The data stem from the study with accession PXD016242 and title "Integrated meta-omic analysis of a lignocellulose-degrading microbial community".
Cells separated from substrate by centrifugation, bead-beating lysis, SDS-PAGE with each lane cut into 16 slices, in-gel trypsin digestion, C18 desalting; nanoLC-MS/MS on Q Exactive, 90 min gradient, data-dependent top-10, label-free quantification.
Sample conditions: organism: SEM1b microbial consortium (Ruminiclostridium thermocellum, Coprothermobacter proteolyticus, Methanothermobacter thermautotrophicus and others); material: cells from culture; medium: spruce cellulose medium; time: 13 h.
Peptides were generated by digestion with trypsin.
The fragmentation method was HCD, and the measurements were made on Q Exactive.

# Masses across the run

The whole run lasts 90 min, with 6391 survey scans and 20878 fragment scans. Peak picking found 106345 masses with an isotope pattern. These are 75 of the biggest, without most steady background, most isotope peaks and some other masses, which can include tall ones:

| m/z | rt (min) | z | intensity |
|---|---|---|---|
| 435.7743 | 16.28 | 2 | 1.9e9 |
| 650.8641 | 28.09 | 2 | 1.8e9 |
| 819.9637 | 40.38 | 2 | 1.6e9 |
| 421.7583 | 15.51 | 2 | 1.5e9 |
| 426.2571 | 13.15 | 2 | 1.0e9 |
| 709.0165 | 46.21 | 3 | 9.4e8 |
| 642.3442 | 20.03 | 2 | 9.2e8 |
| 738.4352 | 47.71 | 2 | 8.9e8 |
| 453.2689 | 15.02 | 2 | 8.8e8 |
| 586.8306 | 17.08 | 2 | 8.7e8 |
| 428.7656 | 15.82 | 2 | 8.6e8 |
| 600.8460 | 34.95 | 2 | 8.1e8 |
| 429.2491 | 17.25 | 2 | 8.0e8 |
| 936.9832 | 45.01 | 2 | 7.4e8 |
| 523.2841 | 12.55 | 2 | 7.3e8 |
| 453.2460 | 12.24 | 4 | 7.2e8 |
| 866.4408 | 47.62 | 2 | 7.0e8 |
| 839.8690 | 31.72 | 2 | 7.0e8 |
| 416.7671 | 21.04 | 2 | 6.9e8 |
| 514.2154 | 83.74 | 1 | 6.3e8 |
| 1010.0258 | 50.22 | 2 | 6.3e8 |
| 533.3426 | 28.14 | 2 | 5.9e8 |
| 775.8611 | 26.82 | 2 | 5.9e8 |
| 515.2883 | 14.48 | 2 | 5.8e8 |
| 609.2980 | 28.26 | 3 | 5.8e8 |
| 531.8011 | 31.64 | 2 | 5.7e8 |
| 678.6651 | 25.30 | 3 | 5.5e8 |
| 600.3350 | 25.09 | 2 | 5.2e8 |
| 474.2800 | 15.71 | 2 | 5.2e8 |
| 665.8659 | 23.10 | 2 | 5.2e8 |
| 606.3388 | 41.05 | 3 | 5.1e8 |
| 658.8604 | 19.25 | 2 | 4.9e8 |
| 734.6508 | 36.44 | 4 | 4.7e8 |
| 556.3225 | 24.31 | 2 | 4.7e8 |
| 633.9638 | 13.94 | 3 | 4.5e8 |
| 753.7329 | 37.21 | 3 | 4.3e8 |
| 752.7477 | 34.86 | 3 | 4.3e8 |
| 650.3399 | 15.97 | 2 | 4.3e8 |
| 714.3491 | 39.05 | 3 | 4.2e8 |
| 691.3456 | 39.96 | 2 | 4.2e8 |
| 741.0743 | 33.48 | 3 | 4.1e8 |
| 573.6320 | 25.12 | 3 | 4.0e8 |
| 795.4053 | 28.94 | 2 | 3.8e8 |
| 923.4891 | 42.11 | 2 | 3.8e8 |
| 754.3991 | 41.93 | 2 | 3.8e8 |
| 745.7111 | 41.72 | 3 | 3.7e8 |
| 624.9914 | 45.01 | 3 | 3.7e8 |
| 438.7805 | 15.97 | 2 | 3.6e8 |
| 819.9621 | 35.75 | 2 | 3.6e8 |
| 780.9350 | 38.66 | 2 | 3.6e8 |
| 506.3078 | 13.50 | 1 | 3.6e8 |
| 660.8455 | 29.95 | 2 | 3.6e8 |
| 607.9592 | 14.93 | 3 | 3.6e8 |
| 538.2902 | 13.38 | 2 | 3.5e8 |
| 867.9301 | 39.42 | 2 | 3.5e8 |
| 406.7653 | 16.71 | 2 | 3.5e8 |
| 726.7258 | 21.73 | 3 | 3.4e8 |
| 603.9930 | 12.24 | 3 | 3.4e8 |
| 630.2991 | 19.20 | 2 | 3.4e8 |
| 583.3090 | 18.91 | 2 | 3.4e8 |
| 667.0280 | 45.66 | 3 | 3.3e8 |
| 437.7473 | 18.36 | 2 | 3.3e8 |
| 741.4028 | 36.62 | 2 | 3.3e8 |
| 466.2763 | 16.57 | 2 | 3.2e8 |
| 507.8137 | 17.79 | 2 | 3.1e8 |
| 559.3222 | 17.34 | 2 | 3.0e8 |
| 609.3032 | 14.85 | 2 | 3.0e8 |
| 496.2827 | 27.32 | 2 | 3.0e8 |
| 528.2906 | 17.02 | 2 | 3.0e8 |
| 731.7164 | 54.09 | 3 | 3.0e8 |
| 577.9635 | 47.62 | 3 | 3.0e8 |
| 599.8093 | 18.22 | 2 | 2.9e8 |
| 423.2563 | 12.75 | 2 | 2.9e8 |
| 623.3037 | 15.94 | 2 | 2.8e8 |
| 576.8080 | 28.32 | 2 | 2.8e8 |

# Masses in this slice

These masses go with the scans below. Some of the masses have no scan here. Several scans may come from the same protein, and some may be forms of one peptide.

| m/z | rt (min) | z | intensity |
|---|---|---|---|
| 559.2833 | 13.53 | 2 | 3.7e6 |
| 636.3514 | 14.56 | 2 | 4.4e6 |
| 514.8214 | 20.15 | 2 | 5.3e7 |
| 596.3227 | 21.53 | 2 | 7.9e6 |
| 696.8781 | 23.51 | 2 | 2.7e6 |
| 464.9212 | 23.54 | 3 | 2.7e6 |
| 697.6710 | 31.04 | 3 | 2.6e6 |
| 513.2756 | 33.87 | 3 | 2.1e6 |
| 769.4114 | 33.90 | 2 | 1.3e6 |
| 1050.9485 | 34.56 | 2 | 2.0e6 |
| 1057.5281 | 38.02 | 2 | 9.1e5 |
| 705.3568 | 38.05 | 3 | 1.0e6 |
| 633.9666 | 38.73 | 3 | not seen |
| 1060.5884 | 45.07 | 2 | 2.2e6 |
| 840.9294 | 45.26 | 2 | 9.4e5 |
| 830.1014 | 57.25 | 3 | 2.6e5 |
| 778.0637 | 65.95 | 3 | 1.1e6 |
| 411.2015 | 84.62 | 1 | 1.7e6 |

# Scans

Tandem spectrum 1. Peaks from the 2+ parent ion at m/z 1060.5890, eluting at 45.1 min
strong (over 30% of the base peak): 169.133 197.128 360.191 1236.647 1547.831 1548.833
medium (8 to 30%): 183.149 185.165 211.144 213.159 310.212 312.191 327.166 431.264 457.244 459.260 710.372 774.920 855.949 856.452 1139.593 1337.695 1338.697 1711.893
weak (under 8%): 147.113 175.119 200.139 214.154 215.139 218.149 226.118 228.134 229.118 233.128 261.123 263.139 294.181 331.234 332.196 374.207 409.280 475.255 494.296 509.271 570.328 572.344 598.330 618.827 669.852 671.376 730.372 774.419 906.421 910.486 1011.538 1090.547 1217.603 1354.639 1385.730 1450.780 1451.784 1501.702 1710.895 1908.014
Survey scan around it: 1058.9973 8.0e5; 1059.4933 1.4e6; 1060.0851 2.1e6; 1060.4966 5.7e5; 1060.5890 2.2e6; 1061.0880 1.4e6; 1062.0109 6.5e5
Ion assignments:
* 147.113 = y1+ +K
* 218.149 = y2+ +A
* 331.234 = y3+ +L
* 494.296 = y4+ +Y
* 710.372 = y6+ +SE
* 910.486 = y8+ +SI
* 1011.538 = y9+ +T
* 1139.593 = y10+ +Q
* 1236.647 = y11+ +P
* 618.827 = y11++
* 1337.695 = y12+ +T
* 1450.780 = y13+ +I
* 1547.831 = y14+ +P
* 774.419 = y14++
* 1710.895 = y15+ +Y
* 855.949 = y15++
* 213.159 = b2+ +VI
* 310.212 = b3+ +P
* 409.280 = b4+ +V
* 572.344 = b5+ +Y
* 200.139 = y2-H2O+
* 185.165 = a2+
* 294.181 = internal-PIT-H2O
* 312.191 = internal-PIT
* 327.166 = internal-TPQ
* 360.191 = internal-PVY
* 374.207 = internal-YPI
* 457.244 = internal-PVYP
* 475.255 = internal-YPIT
* 570.328 = internal-PVYPI
* 671.376 = internal-PVYPIT
* 774.920 = y14++ 13C
* 856.452 = y15++ 13C
* 1338.697 = y12+ 13C
* 1451.784 = y13+ 13C
* 1548.833 = y14+ 13C
* 1711.893 = y15+ 13C
Shortlist:
1) VIPVYPITPQTSISEYLAK as its M+1 isotope 99%

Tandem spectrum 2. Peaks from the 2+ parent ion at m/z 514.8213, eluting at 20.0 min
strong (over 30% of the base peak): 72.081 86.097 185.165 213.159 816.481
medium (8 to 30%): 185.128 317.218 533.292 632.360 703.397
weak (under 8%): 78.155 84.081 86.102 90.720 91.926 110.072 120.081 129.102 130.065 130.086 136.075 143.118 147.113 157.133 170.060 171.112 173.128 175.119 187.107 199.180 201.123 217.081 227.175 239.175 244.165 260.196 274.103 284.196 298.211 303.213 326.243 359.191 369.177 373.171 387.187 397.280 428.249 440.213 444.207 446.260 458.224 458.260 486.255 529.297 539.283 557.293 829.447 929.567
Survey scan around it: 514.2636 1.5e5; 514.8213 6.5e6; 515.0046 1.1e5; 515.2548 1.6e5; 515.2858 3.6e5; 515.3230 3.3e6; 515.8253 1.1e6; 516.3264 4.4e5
Ion assignments:
* 147.113 = y1+ +K
* 260.196 = y2+ +I
* 703.397 = y6+
* 816.481 = y7+ +I
* 929.567 = y8+ +I
* 213.159 = b2+ +VI
* 326.243 = b3+ +I
* 129.102 = y1-H2O+
* 130.086 = y1-NH3+
* 486.255 = y4-NH3+
* 185.165 = a2+
* 173.128 = internal-VT-CO
* 199.180 = internal-II-CO
* 201.123 = internal-VT
* 227.175 = internal-II
* 444.207 = internal-VTEN
* 458.224 = internal-TENI
* 72.081 = imm(V)
* 84.081 = imm(K-NH3)
* 86.097 = imm(L/I)
Shortlist:
1) VIIVTENIK 65%
2) something else 35%

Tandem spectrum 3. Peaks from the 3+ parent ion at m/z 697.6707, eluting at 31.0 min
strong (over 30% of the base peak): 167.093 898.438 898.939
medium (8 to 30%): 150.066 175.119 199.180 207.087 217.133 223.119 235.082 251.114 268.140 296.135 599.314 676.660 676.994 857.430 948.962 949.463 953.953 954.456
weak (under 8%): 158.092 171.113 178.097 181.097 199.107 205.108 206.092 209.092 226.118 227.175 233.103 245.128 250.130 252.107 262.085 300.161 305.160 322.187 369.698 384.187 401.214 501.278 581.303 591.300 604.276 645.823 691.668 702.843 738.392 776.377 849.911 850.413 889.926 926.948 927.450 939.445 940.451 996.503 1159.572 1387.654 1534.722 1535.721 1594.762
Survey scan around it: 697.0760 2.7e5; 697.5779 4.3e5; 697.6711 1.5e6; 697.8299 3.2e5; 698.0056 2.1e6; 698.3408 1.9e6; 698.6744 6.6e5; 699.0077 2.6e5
Ion assignments: nothing assigned
Shortlist: no confident match

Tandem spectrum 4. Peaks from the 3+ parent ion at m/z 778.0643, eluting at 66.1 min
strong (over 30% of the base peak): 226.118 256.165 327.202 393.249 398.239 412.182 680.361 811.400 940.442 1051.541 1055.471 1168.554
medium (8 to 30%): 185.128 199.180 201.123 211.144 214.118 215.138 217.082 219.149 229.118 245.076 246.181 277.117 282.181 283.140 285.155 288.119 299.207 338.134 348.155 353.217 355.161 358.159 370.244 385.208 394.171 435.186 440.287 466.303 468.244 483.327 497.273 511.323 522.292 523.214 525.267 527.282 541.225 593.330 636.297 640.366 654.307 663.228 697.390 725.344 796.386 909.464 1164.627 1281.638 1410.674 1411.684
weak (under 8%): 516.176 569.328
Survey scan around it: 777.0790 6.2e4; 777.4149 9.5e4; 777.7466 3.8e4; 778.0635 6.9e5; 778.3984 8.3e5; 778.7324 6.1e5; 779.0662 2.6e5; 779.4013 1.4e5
Ion assignments:
* 246.181 = y2+ +VK
* 393.249 = y3+ +F
* 522.292 = y4+ +E
* 593.330 = y5+ +A
* 680.361 = y6+ +S
* 811.400 = y7+ +M
* 940.442 = y8+ +E
* 1055.471 = y9+ +D
* 1168.554 = y10+ +I
* 1281.638 = y11+ +I
* 1410.674 = y12+ +E
* 256.165 = b3+ +AAL
* 327.202 = b4+ +A
* 398.239 = b5+ +A
* 511.323 = b6+ +L
* 640.366 = b7+ +E
* 697.390 = b8+ +G
* 1051.541 = b11+ +PQE
* 1164.627 = b12+ +I
* 299.207 = a4+
* 370.244 = a5+
* 483.327 = a6+
* 185.128 = internal-AL
* 201.123 = internal-ID-CO
* 217.082 = internal-DE-CO
* 226.118 = internal-PQ
* 229.118 = internal-ID
* 245.076 = internal-DE
* 277.117 = internal-EF
* 283.140 = internal-GPQ
* 288.119 = internal-SAE
* 348.155 = internal-AEF
* 355.161 = internal-PQE
* 358.159 = internal-IDE
* 385.208 = internal-AALE
* 412.182 = internal-EGPQ
* 435.186 = internal-SAEF
* 468.244 = internal-PQEI
* 1411.684 = y12+ 13C
Shortlist:
1) AALAALEGPQEIIDEMSAEFVK 99%

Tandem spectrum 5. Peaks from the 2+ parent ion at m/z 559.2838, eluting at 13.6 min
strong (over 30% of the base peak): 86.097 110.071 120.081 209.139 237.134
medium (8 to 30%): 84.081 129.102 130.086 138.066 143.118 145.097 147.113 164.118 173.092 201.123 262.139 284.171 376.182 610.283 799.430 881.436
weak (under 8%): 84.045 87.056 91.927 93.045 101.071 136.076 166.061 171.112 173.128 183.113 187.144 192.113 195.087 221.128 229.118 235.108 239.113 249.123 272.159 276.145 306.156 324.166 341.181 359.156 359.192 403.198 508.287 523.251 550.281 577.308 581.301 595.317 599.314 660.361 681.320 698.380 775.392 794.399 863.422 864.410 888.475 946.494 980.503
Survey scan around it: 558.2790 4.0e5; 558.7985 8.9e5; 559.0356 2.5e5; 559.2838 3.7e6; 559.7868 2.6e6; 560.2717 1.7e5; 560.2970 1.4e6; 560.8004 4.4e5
Ion assignments:
* 147.113 = y1+ +K
* 262.139 = y2+ +D
* 376.182 = y3+ +N
* 523.251 = y4+ +F
* 610.283 = y5+ +S
* 681.320 = y6+ +A
* 794.399 = y7+ +I
* 881.436 = y8+ +S
* 980.503 = y9+ +V
* 237.134 = b2+ +HV
* 324.166 = b3+ +S
* 508.287 = b5+ +IA
* 595.317 = b6+ +S
* 129.102 = y1-H2O+
* 130.086 = y1-NH3+
* 359.156 = y3-NH3+
* 863.422 = y8-H2O+
* 864.410 = y8-NH3+
* 306.156 = b3-H2O+
* 577.308 = b6-H2O+
* 209.139 = a2+
* 550.281 = parent-H2O++
* 173.128 = internal-SI-CO
* 183.113 = internal-SI-H2O
* 201.123 = internal-SI
* 235.108 = internal-SF
* 272.159 = internal-SIA
* 359.192 = internal-SIAS
* 84.081 = imm(K-NH3)
* 86.097 = imm(L/I)
* 87.056 = imm(N)
* 110.071 = imm(H)
* 120.081 = imm(F)
Shortlist:
1) HVSIASFNDK 99%
Probably co-isolated: TAFTVTVDHK/2 at m/z 559.79, with b2+ 173.092, y2+ 284.171, y5+ 599.314, y6+ 698.380, y7+ 799.430, y8+ 946.494

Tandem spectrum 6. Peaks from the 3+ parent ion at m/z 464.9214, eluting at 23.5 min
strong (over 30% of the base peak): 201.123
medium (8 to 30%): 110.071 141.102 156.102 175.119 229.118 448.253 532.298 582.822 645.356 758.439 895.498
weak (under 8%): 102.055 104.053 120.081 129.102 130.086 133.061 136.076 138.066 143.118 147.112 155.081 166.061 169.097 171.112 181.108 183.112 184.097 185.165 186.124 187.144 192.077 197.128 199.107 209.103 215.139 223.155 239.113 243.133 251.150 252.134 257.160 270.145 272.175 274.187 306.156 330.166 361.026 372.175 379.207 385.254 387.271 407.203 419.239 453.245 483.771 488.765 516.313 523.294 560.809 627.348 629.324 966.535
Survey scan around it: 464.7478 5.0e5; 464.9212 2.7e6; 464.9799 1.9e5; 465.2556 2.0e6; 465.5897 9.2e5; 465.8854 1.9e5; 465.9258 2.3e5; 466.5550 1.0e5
Ion assignments:
* 175.119 = y1+ +R
* 274.187 = y2+ +V
* 387.271 = y3+ +I
* 516.313 = y4+ +E
* 645.356 = y5+ +E
* 758.439 = y6+ +I
* 895.498 = y7+ +H
* 448.253 = y7++
* 966.535 = y8+ +A
* 483.771 = y8++
* 532.298 = y9++ +P
* 582.822 = y10++ +T
* 229.118 = b2+ +DI
* 330.166 = b3+ +T
* 257.160 = y2-NH3+
* 627.348 = y5-H2O+
* 523.294 = y9-H2O++
* 201.123 = a2+
* 141.102 = internal-PA-CO
* 169.097 = internal-PA
* 171.112 = internal-TP-CO
* 181.108 = internal-AH-CO
* 187.144 = internal-IT-CO
* 197.128 = internal-IT-H2O
* 199.107 = internal-TP
* 209.103 = internal-AH
* 215.139 = internal-IT
* 223.155 = internal-HI-CO
* 243.133 = internal-IE
* 251.150 = internal-HI
* 252.134 = internal-TPA-H2O
* 270.145 = internal-TPA
* 306.156 = internal-PAH
* 372.175 = internal-IEE
* 407.203 = internal-TPAH
* 419.239 = internal-PAHI
* 102.055 = imm(E)
* 110.071 = imm(H)
Shortlist:
1) DITPAHIEEIVR 99%

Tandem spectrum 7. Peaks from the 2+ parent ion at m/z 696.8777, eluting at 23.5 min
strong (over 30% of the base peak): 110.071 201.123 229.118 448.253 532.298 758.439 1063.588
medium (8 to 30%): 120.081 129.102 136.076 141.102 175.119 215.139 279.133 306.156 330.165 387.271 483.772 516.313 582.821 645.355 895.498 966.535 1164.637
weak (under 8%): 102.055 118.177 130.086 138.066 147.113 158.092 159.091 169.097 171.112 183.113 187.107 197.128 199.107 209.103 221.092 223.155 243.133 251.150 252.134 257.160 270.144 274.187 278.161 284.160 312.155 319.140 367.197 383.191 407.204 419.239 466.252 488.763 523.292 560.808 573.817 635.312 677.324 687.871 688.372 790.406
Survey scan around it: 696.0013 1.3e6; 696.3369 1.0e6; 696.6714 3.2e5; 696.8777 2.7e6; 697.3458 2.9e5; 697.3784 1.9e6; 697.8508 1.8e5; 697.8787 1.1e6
Same neutral mass as scan 6, in a different charge state and at about the same time. The peaks in common include scan 6's y5+, y6+, y7+, y7++, y8+, y8++, y9++ and y10++.
Ion assignments:
* 175.119 = y1+ +R
* 274.187 = y2+ +V
* 387.271 = y3+ +I
* 516.313 = y4+ +E
* 645.355 = y5+ +E
* 758.439 = y6+ +I
* 895.498 = y7+ +H
* 448.253 = y7++
* 966.535 = y8+ +A
* 483.772 = y8++
* 1063.588 = y9+ +P
* 532.298 = y9++
* 1164.637 = y10+ +T
* 582.821 = y10++
* 229.118 = b2+ +DI
* 330.165 = b3+ +T
* 635.312 = b6+ +PAH
* 158.092 = y1-NH3+
* 257.160 = y2-NH3+
* 523.292 = y9-H2O++
* 573.817 = y10-H2O++
* 312.155 = b3-H2O+
* 201.123 = a2+
* 687.871 = parent-H2O++
* 141.102 = internal-PA-CO
* 169.097 = internal-PA
* 171.112 = internal-TP-CO
* 197.128 = internal-IT-H2O
* 199.107 = internal-TP
* 209.103 = internal-AH
* 215.139 = internal-IT
* 223.155 = internal-HI-CO
* 243.133 = internal-IE
* 251.150 = internal-HI
* 252.134 = internal-TPA-H2O
* 270.144 = internal-TPA
* 306.156 = internal-PAH
* 407.204 = internal-TPAH
* 419.239 = internal-PAHI
* 677.324 = internal-PAHIEE
* 102.055 = imm(E)
* 110.071 = imm(H)
* 688.372 = parent-H2O++ 13C
Shortlist:
1) DITPAHIEEIVR 99%

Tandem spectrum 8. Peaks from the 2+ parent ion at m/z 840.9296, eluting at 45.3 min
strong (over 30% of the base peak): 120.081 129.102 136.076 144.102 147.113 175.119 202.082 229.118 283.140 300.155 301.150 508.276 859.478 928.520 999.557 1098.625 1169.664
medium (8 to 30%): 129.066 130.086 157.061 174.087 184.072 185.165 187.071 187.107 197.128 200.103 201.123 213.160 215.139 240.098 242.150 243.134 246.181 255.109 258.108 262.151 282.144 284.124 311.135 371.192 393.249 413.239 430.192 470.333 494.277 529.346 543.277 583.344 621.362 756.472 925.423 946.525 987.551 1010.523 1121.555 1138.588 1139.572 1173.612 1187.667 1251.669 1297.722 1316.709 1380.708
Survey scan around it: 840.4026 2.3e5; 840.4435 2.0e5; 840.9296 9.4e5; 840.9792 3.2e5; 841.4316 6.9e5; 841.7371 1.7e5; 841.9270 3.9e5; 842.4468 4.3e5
Ion assignments:
* 147.113 = y1+ +K
* 246.181 = y2+ +V
* 393.249 = y3+ +F
* 508.276 = y4+ +D
* 621.362 = y5+ +L
* 1010.523 = y8+ +EM[+15.9949]L
* 1138.588 = y9+ +Q
* 1251.669 = y10+ +L
* 1380.708 = y11+ +E
* 202.082 = b2+ +NS
* 301.150 = b3+ +V
* 430.192 = b4+ +E
* 543.277 = b5+ +L
* 129.102 = y1-H2O+
* 130.086 = y1-NH3+
* 946.525 = y8-CH4SO+
* 1121.555 = y9-NH3+
* 1187.667 = y10-CH4SO+
* 1316.709 = y11-CH4SO+
* 184.072 = b2-H2O+
* 283.140 = b3-H2O+
* 284.124 = b3-NH3+
* 174.087 = a2+
* 371.192 = internal-ELQ
* 120.081 = imm(F)
Shortlist:
1) NSVELQEM[+15.9949]LLDFVK 99%

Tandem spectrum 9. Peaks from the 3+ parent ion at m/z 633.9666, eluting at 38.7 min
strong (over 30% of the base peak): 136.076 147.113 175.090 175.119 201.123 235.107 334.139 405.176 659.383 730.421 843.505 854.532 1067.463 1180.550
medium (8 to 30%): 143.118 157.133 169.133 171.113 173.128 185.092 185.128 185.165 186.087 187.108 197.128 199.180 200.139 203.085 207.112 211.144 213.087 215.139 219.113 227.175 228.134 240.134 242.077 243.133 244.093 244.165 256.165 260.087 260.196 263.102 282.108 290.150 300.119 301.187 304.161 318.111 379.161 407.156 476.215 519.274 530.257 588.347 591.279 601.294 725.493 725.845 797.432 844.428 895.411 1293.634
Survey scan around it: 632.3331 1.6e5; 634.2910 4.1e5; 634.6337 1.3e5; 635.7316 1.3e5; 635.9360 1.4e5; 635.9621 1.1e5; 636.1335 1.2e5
Ion assignments:
* 147.113 = y1+ +K
* 519.274 = y4+ +EKD
* 895.411 = y7+ +NFD
* 1067.463 = y9+ +GD
* 1180.550 = y10+ +L
* 1293.634 = y11+ +L
* 203.085 = b2+ +MA
* 318.111 = b3+ +D
* 187.108 = y3-NH3++
* 175.090 = a2+
Shortlist:
1) MADFAALLGDNFDEKDK 99%

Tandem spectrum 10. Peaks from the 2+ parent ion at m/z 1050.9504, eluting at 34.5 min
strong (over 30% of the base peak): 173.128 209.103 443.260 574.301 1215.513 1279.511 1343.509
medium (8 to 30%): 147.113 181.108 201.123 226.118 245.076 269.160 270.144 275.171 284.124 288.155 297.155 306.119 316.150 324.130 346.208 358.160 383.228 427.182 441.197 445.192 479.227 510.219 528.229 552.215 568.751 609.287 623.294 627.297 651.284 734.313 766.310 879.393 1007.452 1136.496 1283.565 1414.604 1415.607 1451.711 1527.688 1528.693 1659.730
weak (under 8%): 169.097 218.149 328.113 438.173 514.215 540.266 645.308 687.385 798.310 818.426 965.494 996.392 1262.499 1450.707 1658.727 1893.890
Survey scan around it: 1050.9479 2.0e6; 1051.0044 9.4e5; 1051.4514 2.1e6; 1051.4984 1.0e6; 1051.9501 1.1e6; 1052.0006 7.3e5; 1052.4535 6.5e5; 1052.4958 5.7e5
Ion assignments: nothing assigned
Shortlist: unknown

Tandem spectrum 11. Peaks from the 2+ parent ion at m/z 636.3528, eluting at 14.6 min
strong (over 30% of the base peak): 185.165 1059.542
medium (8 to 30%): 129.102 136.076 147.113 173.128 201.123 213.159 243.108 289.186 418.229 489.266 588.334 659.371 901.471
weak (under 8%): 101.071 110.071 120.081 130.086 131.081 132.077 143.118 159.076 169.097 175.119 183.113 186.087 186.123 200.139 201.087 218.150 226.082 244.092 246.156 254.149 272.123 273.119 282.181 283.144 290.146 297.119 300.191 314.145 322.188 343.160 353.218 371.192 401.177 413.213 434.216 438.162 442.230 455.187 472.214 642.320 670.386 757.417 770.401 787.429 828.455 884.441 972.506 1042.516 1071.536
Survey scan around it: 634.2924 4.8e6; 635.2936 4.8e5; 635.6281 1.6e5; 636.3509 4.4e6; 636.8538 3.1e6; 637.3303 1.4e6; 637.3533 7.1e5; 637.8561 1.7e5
Ion assignments:
* 147.113 = y1+ +K
* 218.150 = y2+ +A
* 289.186 = y3+ +A
* 418.229 = y4+ +E
* 489.266 = y5+ +A
* 588.334 = y6+ +V
* 659.371 = y7+ +A
* 787.429 = y8+ +Q
* 901.471 = y9+ +N
* 972.506 = y10+ +A
* 1059.542 = y11+ +S
* 213.159 = b2+ +VI
* 300.191 = b3+ +S
* 129.102 = y1-H2O+
* 130.086 = y1-NH3+
* 200.139 = y2-H2O+
* 201.123 = y2-NH3+
* 770.401 = y8-NH3+
* 884.441 = y9-NH3+
* 442.230 = y9-H2O++
* 1042.516 = y11-NH3+
* 282.181 = b3-H2O+
* 353.218 = b4-H2O+
* 185.165 = a2+
* 131.081 = internal-SA-CO
* 159.076 = internal-SA
* 186.087 = internal-AN
* 201.087 = internal-AE
* 243.108 = internal-NQ
* 272.123 = internal-AEA
* 273.119 = internal-SAN
* 314.145 = internal-ANQ
* 343.160 = internal-AEAA
* 371.192 = internal-AVAE
* 401.177 = internal-SANQ
* 413.213 = internal-NQAV
* 101.071 = imm(Q)
Shortlist:
1) VISANQAVAEAAK 99%

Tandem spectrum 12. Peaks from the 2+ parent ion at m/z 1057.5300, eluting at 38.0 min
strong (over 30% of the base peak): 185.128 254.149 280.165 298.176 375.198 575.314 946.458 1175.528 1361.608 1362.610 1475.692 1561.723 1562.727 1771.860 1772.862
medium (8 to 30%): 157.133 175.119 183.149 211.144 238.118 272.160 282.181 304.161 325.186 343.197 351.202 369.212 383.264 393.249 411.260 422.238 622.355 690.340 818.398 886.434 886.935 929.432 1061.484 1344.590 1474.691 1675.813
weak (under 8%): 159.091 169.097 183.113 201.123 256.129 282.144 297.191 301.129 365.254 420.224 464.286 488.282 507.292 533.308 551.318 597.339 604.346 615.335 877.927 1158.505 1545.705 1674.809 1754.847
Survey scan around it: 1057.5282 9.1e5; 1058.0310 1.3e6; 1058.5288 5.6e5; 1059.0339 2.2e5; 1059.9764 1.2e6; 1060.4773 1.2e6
Ion assignments:
* 175.119 = y1+ +R
* 304.161 = y2+ +E
* 375.198 = y3+ +A
* 488.282 = y4+ +I
* 575.314 = y5+ +S
* 690.340 = y6+ +D
* 818.398 = y7+ +Q
* 946.458 = y8+ +Q
* 1061.484 = y9+ +D
* 1175.528 = y10+ +N
* 1361.608 = y11+ +W
* 1474.691 = y12+ +I
* 1561.723 = y13+ +S
* 1674.809 = y14+ +L
* 1771.860 = y15+ +P
* 886.434 = y15++
* 185.128 = b2+ +AL
* 272.160 = b3+ +S
* 343.197 = b4+ +A
* 929.432 = y8-NH3+
* 1158.505 = y10-NH3+
* 1344.590 = y11-NH3+
* 1754.847 = y15-NH3+
* 877.927 = y15-NH3++
* 254.149 = b3-H2O+
* 325.186 = b4-H2O+
* 422.238 = b5-H2O+
* 622.355 = b7-H2O+
* 157.133 = a2+
* 169.097 = internal-AP
* 183.113 = internal-LS-H2O
* 183.149 = internal-PL-CO
* 201.123 = internal-LS
* 211.144 = internal-PL
* 238.118 = internal-SAP-H2O
* 256.129 = internal-SAP
* 280.165 = internal-PLS-H2O
* 282.181 = internal-APL
* 298.176 = internal-PLS
* 301.129 = internal-WN
* 369.212 = internal-LSAP
* 411.260 = internal-PLSI
* 597.339 = internal-PLSIW
* 159.091 = imm(W)
* 1362.610 = y11+ 13C
* 1475.692 = y12+ 13C
* 1562.727 = y13+ 13C
* 1675.813 = y14+ 13C
* 1772.862 = y15+ 13C
Shortlist:
1) ALSAPLSIWNDQQDSIAER 99%

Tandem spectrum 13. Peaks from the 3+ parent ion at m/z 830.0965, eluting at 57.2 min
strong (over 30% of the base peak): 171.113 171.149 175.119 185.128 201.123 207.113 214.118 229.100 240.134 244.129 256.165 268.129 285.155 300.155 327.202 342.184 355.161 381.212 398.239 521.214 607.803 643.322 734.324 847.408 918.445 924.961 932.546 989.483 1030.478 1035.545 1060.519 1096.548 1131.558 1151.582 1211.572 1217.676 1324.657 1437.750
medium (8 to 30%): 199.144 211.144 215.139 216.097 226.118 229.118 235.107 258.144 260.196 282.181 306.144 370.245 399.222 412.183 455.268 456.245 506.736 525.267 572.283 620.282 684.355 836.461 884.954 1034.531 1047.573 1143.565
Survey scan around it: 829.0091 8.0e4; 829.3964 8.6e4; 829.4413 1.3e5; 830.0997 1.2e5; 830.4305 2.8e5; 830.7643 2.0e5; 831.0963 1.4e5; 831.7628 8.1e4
Relative to scan 4, the neutral mass is about 156.10 Da heavier. Shared peaks include scan 4's b3+, b4+ and b5+. Moved by the same mass: that scan's y6+ to 836.461 (y7+ here), y8+ to 1096.548 (y9+ here), y9+ to 1211.572 (y10+ here), y10+ to 1324.657 (y11+ here), y11+ to 1437.750 (y12+ here).
Ion assignments:
* 175.119 = y1+ +R
* 836.461 = y7+
* 1096.548 = y9+ +EM
* 1211.572 = y10+ +D
* 1324.657 = y11+ +I
* 1437.750 = y12+ +I
* 924.961 = y16++
* 989.483 = y17++ +E
* 256.165 = b3+ +AAL
* 327.202 = b4+ +A
* 398.239 = b5+ +A
* 370.245 = a5+
* 300.155 = internal-LEG
* 355.161 = internal-PQE
* 412.183 = internal-EGPQ
Shortlist:
1) AALAALEGPQEIIDEMSAEFVKR 98%

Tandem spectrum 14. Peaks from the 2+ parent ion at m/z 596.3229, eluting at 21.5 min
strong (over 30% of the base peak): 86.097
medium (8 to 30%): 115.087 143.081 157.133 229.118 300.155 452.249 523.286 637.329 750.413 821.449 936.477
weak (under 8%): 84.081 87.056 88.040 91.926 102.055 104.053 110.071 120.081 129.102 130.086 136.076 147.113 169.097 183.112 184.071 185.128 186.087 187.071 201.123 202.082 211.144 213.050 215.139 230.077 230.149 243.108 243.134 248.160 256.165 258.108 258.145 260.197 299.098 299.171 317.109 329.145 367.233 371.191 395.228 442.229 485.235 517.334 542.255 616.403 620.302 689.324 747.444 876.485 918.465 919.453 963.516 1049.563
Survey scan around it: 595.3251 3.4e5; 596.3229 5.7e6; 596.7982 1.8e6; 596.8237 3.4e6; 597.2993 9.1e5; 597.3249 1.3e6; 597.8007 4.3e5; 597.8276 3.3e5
Ion assignments:
* 147.113 = y1+ +K
* 248.160 = y2+ +T
* 395.228 = y3+ +F
* 452.249 = y4+ +G
* 523.286 = y5+ +A
* 637.329 = y6+ +N
* 750.413 = y7+ +I
* 821.449 = y8+ +A
* 936.477 = y9+ +D
* 1049.563 = y10+ +I
* 143.081 = b2+ +AA
* 256.165 = b3+ +I
* 371.191 = b4+ +D
* 442.229 = b5+ +A
* 129.102 = y1-H2O+
* 130.086 = y1-NH3+
* 230.149 = y2-H2O+
* 620.302 = y6-NH3+
* 918.465 = y9-H2O+
* 919.453 = y9-NH3+
* 115.087 = a2+
* 157.133 = internal-AI-CO
* 185.128 = internal-AI
* 186.087 = internal-NA
* 187.071 = internal-DA
* 201.123 = internal-ID-CO
* 229.118 = internal-ID
* 243.108 = internal-NAG
* 299.171 = internal-AIN
* 300.155 = internal-AID
* 84.081 = imm(K-NH3)
* 86.097 = imm(L/I)
* 87.056 = imm(N)
* 88.040 = imm(D)
* 120.081 = imm(F)
Shortlist:
1) AAIDAINAGFTK 99%

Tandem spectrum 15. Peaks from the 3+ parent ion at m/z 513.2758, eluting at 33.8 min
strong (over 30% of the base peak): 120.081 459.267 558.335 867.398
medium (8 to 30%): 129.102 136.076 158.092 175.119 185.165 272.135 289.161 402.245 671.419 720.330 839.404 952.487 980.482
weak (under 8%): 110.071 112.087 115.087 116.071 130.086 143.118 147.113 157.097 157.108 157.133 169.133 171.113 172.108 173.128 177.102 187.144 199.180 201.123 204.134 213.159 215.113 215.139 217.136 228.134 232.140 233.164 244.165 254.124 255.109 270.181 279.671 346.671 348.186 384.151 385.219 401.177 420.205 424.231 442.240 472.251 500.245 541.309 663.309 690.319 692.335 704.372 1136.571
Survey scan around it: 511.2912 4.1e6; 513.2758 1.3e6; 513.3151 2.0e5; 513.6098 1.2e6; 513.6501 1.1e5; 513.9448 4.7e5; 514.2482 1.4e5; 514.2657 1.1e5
Ion assignments:
* 175.119 = y1+ +R
* 232.140 = y2+ +G
* 289.161 = y3+ +G
* 402.245 = y4+ +L
* 459.267 = y5+ +G
* 558.335 = y6+ +V
* 279.671 = y6++
* 671.419 = y7+ +I
* 272.135 = b2+ +DR
* 401.177 = b3+ +E
* 500.245 = b4+ +V
* 663.309 = b5+ +Y
* 720.330 = b6+ +G
* 867.398 = b7+ +F
* 980.482 = b8+ +I
* 1136.571 = b10+ +VG
* 157.108 = y1-H2O+
* 158.092 = y1-NH3+
* 215.113 = y2-NH3+
* 385.219 = y4-NH3+
* 442.240 = y5-NH3+
* 541.309 = y6-NH3+
* 254.124 = b2-H2O+
* 255.109 = b2-NH3+
* 384.151 = b3-NH3+
* 472.251 = a4+
* 692.335 = a6+
* 839.404 = a7+
* 952.487 = a8+
* 129.102 = internal-VG-CO
* 143.118 = internal-GL-CO
* 157.097 = internal-VG
* 171.113 = internal-GL
* 185.165 = internal-IV-CO
* 213.159 = internal-IV
* 228.134 = internal-GLG
* 270.181 = internal-IVG
* 112.087 = imm(R-NH3)
* 120.081 = imm(F)
* 136.076 = imm(Y)
Shortlist:
1) DREVYGFIVGLGGR 99%

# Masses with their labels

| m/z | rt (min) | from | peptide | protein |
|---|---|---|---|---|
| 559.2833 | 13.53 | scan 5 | HVSIASFNDK | Aminotransferase (A3DDG1) |
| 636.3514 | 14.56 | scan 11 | VISANQAVAEAAK | porA |
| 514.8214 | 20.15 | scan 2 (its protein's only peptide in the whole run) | VIIVTENIK (uncertain) | Uncharacterized protein (F4LSK1), if the peptide is right (rests on one peptide) |
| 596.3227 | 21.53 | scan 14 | AAIDAINAGFTK | Aminotransferase (A3DDG1) |
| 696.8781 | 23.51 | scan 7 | DITPAHIEEIVR | porA |
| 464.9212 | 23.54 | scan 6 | DITPAHIEEIVR | porA |
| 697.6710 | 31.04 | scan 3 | no label | - |
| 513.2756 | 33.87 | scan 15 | DREVYGFIVGLGGR | porA |
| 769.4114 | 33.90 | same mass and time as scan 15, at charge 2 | DREVYGFIVGLGGR | porA |
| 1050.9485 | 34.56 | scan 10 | no label | - |
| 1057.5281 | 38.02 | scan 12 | ALSAPLSIWNDQQDSIAER | porA |
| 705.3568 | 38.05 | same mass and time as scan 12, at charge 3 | ALSAPLSIWNDQQDSIAER | porA |
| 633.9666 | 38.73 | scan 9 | MADFAALLGDNFDEKDK | Copper amine oxidase-like domain-containing protein (A3DGQ2) |
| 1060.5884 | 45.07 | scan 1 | VIPVYPITPQTSISEYLAK as its M+1 isotope | porA |
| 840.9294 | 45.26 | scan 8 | NSVELQEM[+15.9949]LLDFVK | Copper amine oxidase-like domain-containing protein (A3DGQ2) |
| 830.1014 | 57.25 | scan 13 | AALAALEGPQEIIDEMSAEFVKR | Aminotransferase (A3DDG1) |
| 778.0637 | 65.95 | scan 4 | AALAALEGPQEIIDEMSAEFVK | Aminotransferase (A3DDG1) |
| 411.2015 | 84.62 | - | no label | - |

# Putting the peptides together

- Scans 1, 6, 7, 11, 12 and 15: 5 peptides of Pyruvate synthase subunit PorA (porA, P56810, Methanothermobacter thermautotrophicus). These scans cover residues 5-17, 23-41, 109-127 and 339-364 of its 383 residues.
- Scans 4, 5, 13 and 14: 4 peptides of Aminotransferase (Cthe_0755, A3DDG1, Acetivibrio thermocellus). These scans cover residues 51-62, 215-224 and 277-299 of its 395 residues.
- Scans 8 and 9: 2 peptides of Copper amine oxidase-like domain-containing protein (Cthe_1912, A3DGQ2, Acetivibrio thermocellus). These scans cover residues 178-191 and 337-353 of its 535 residues.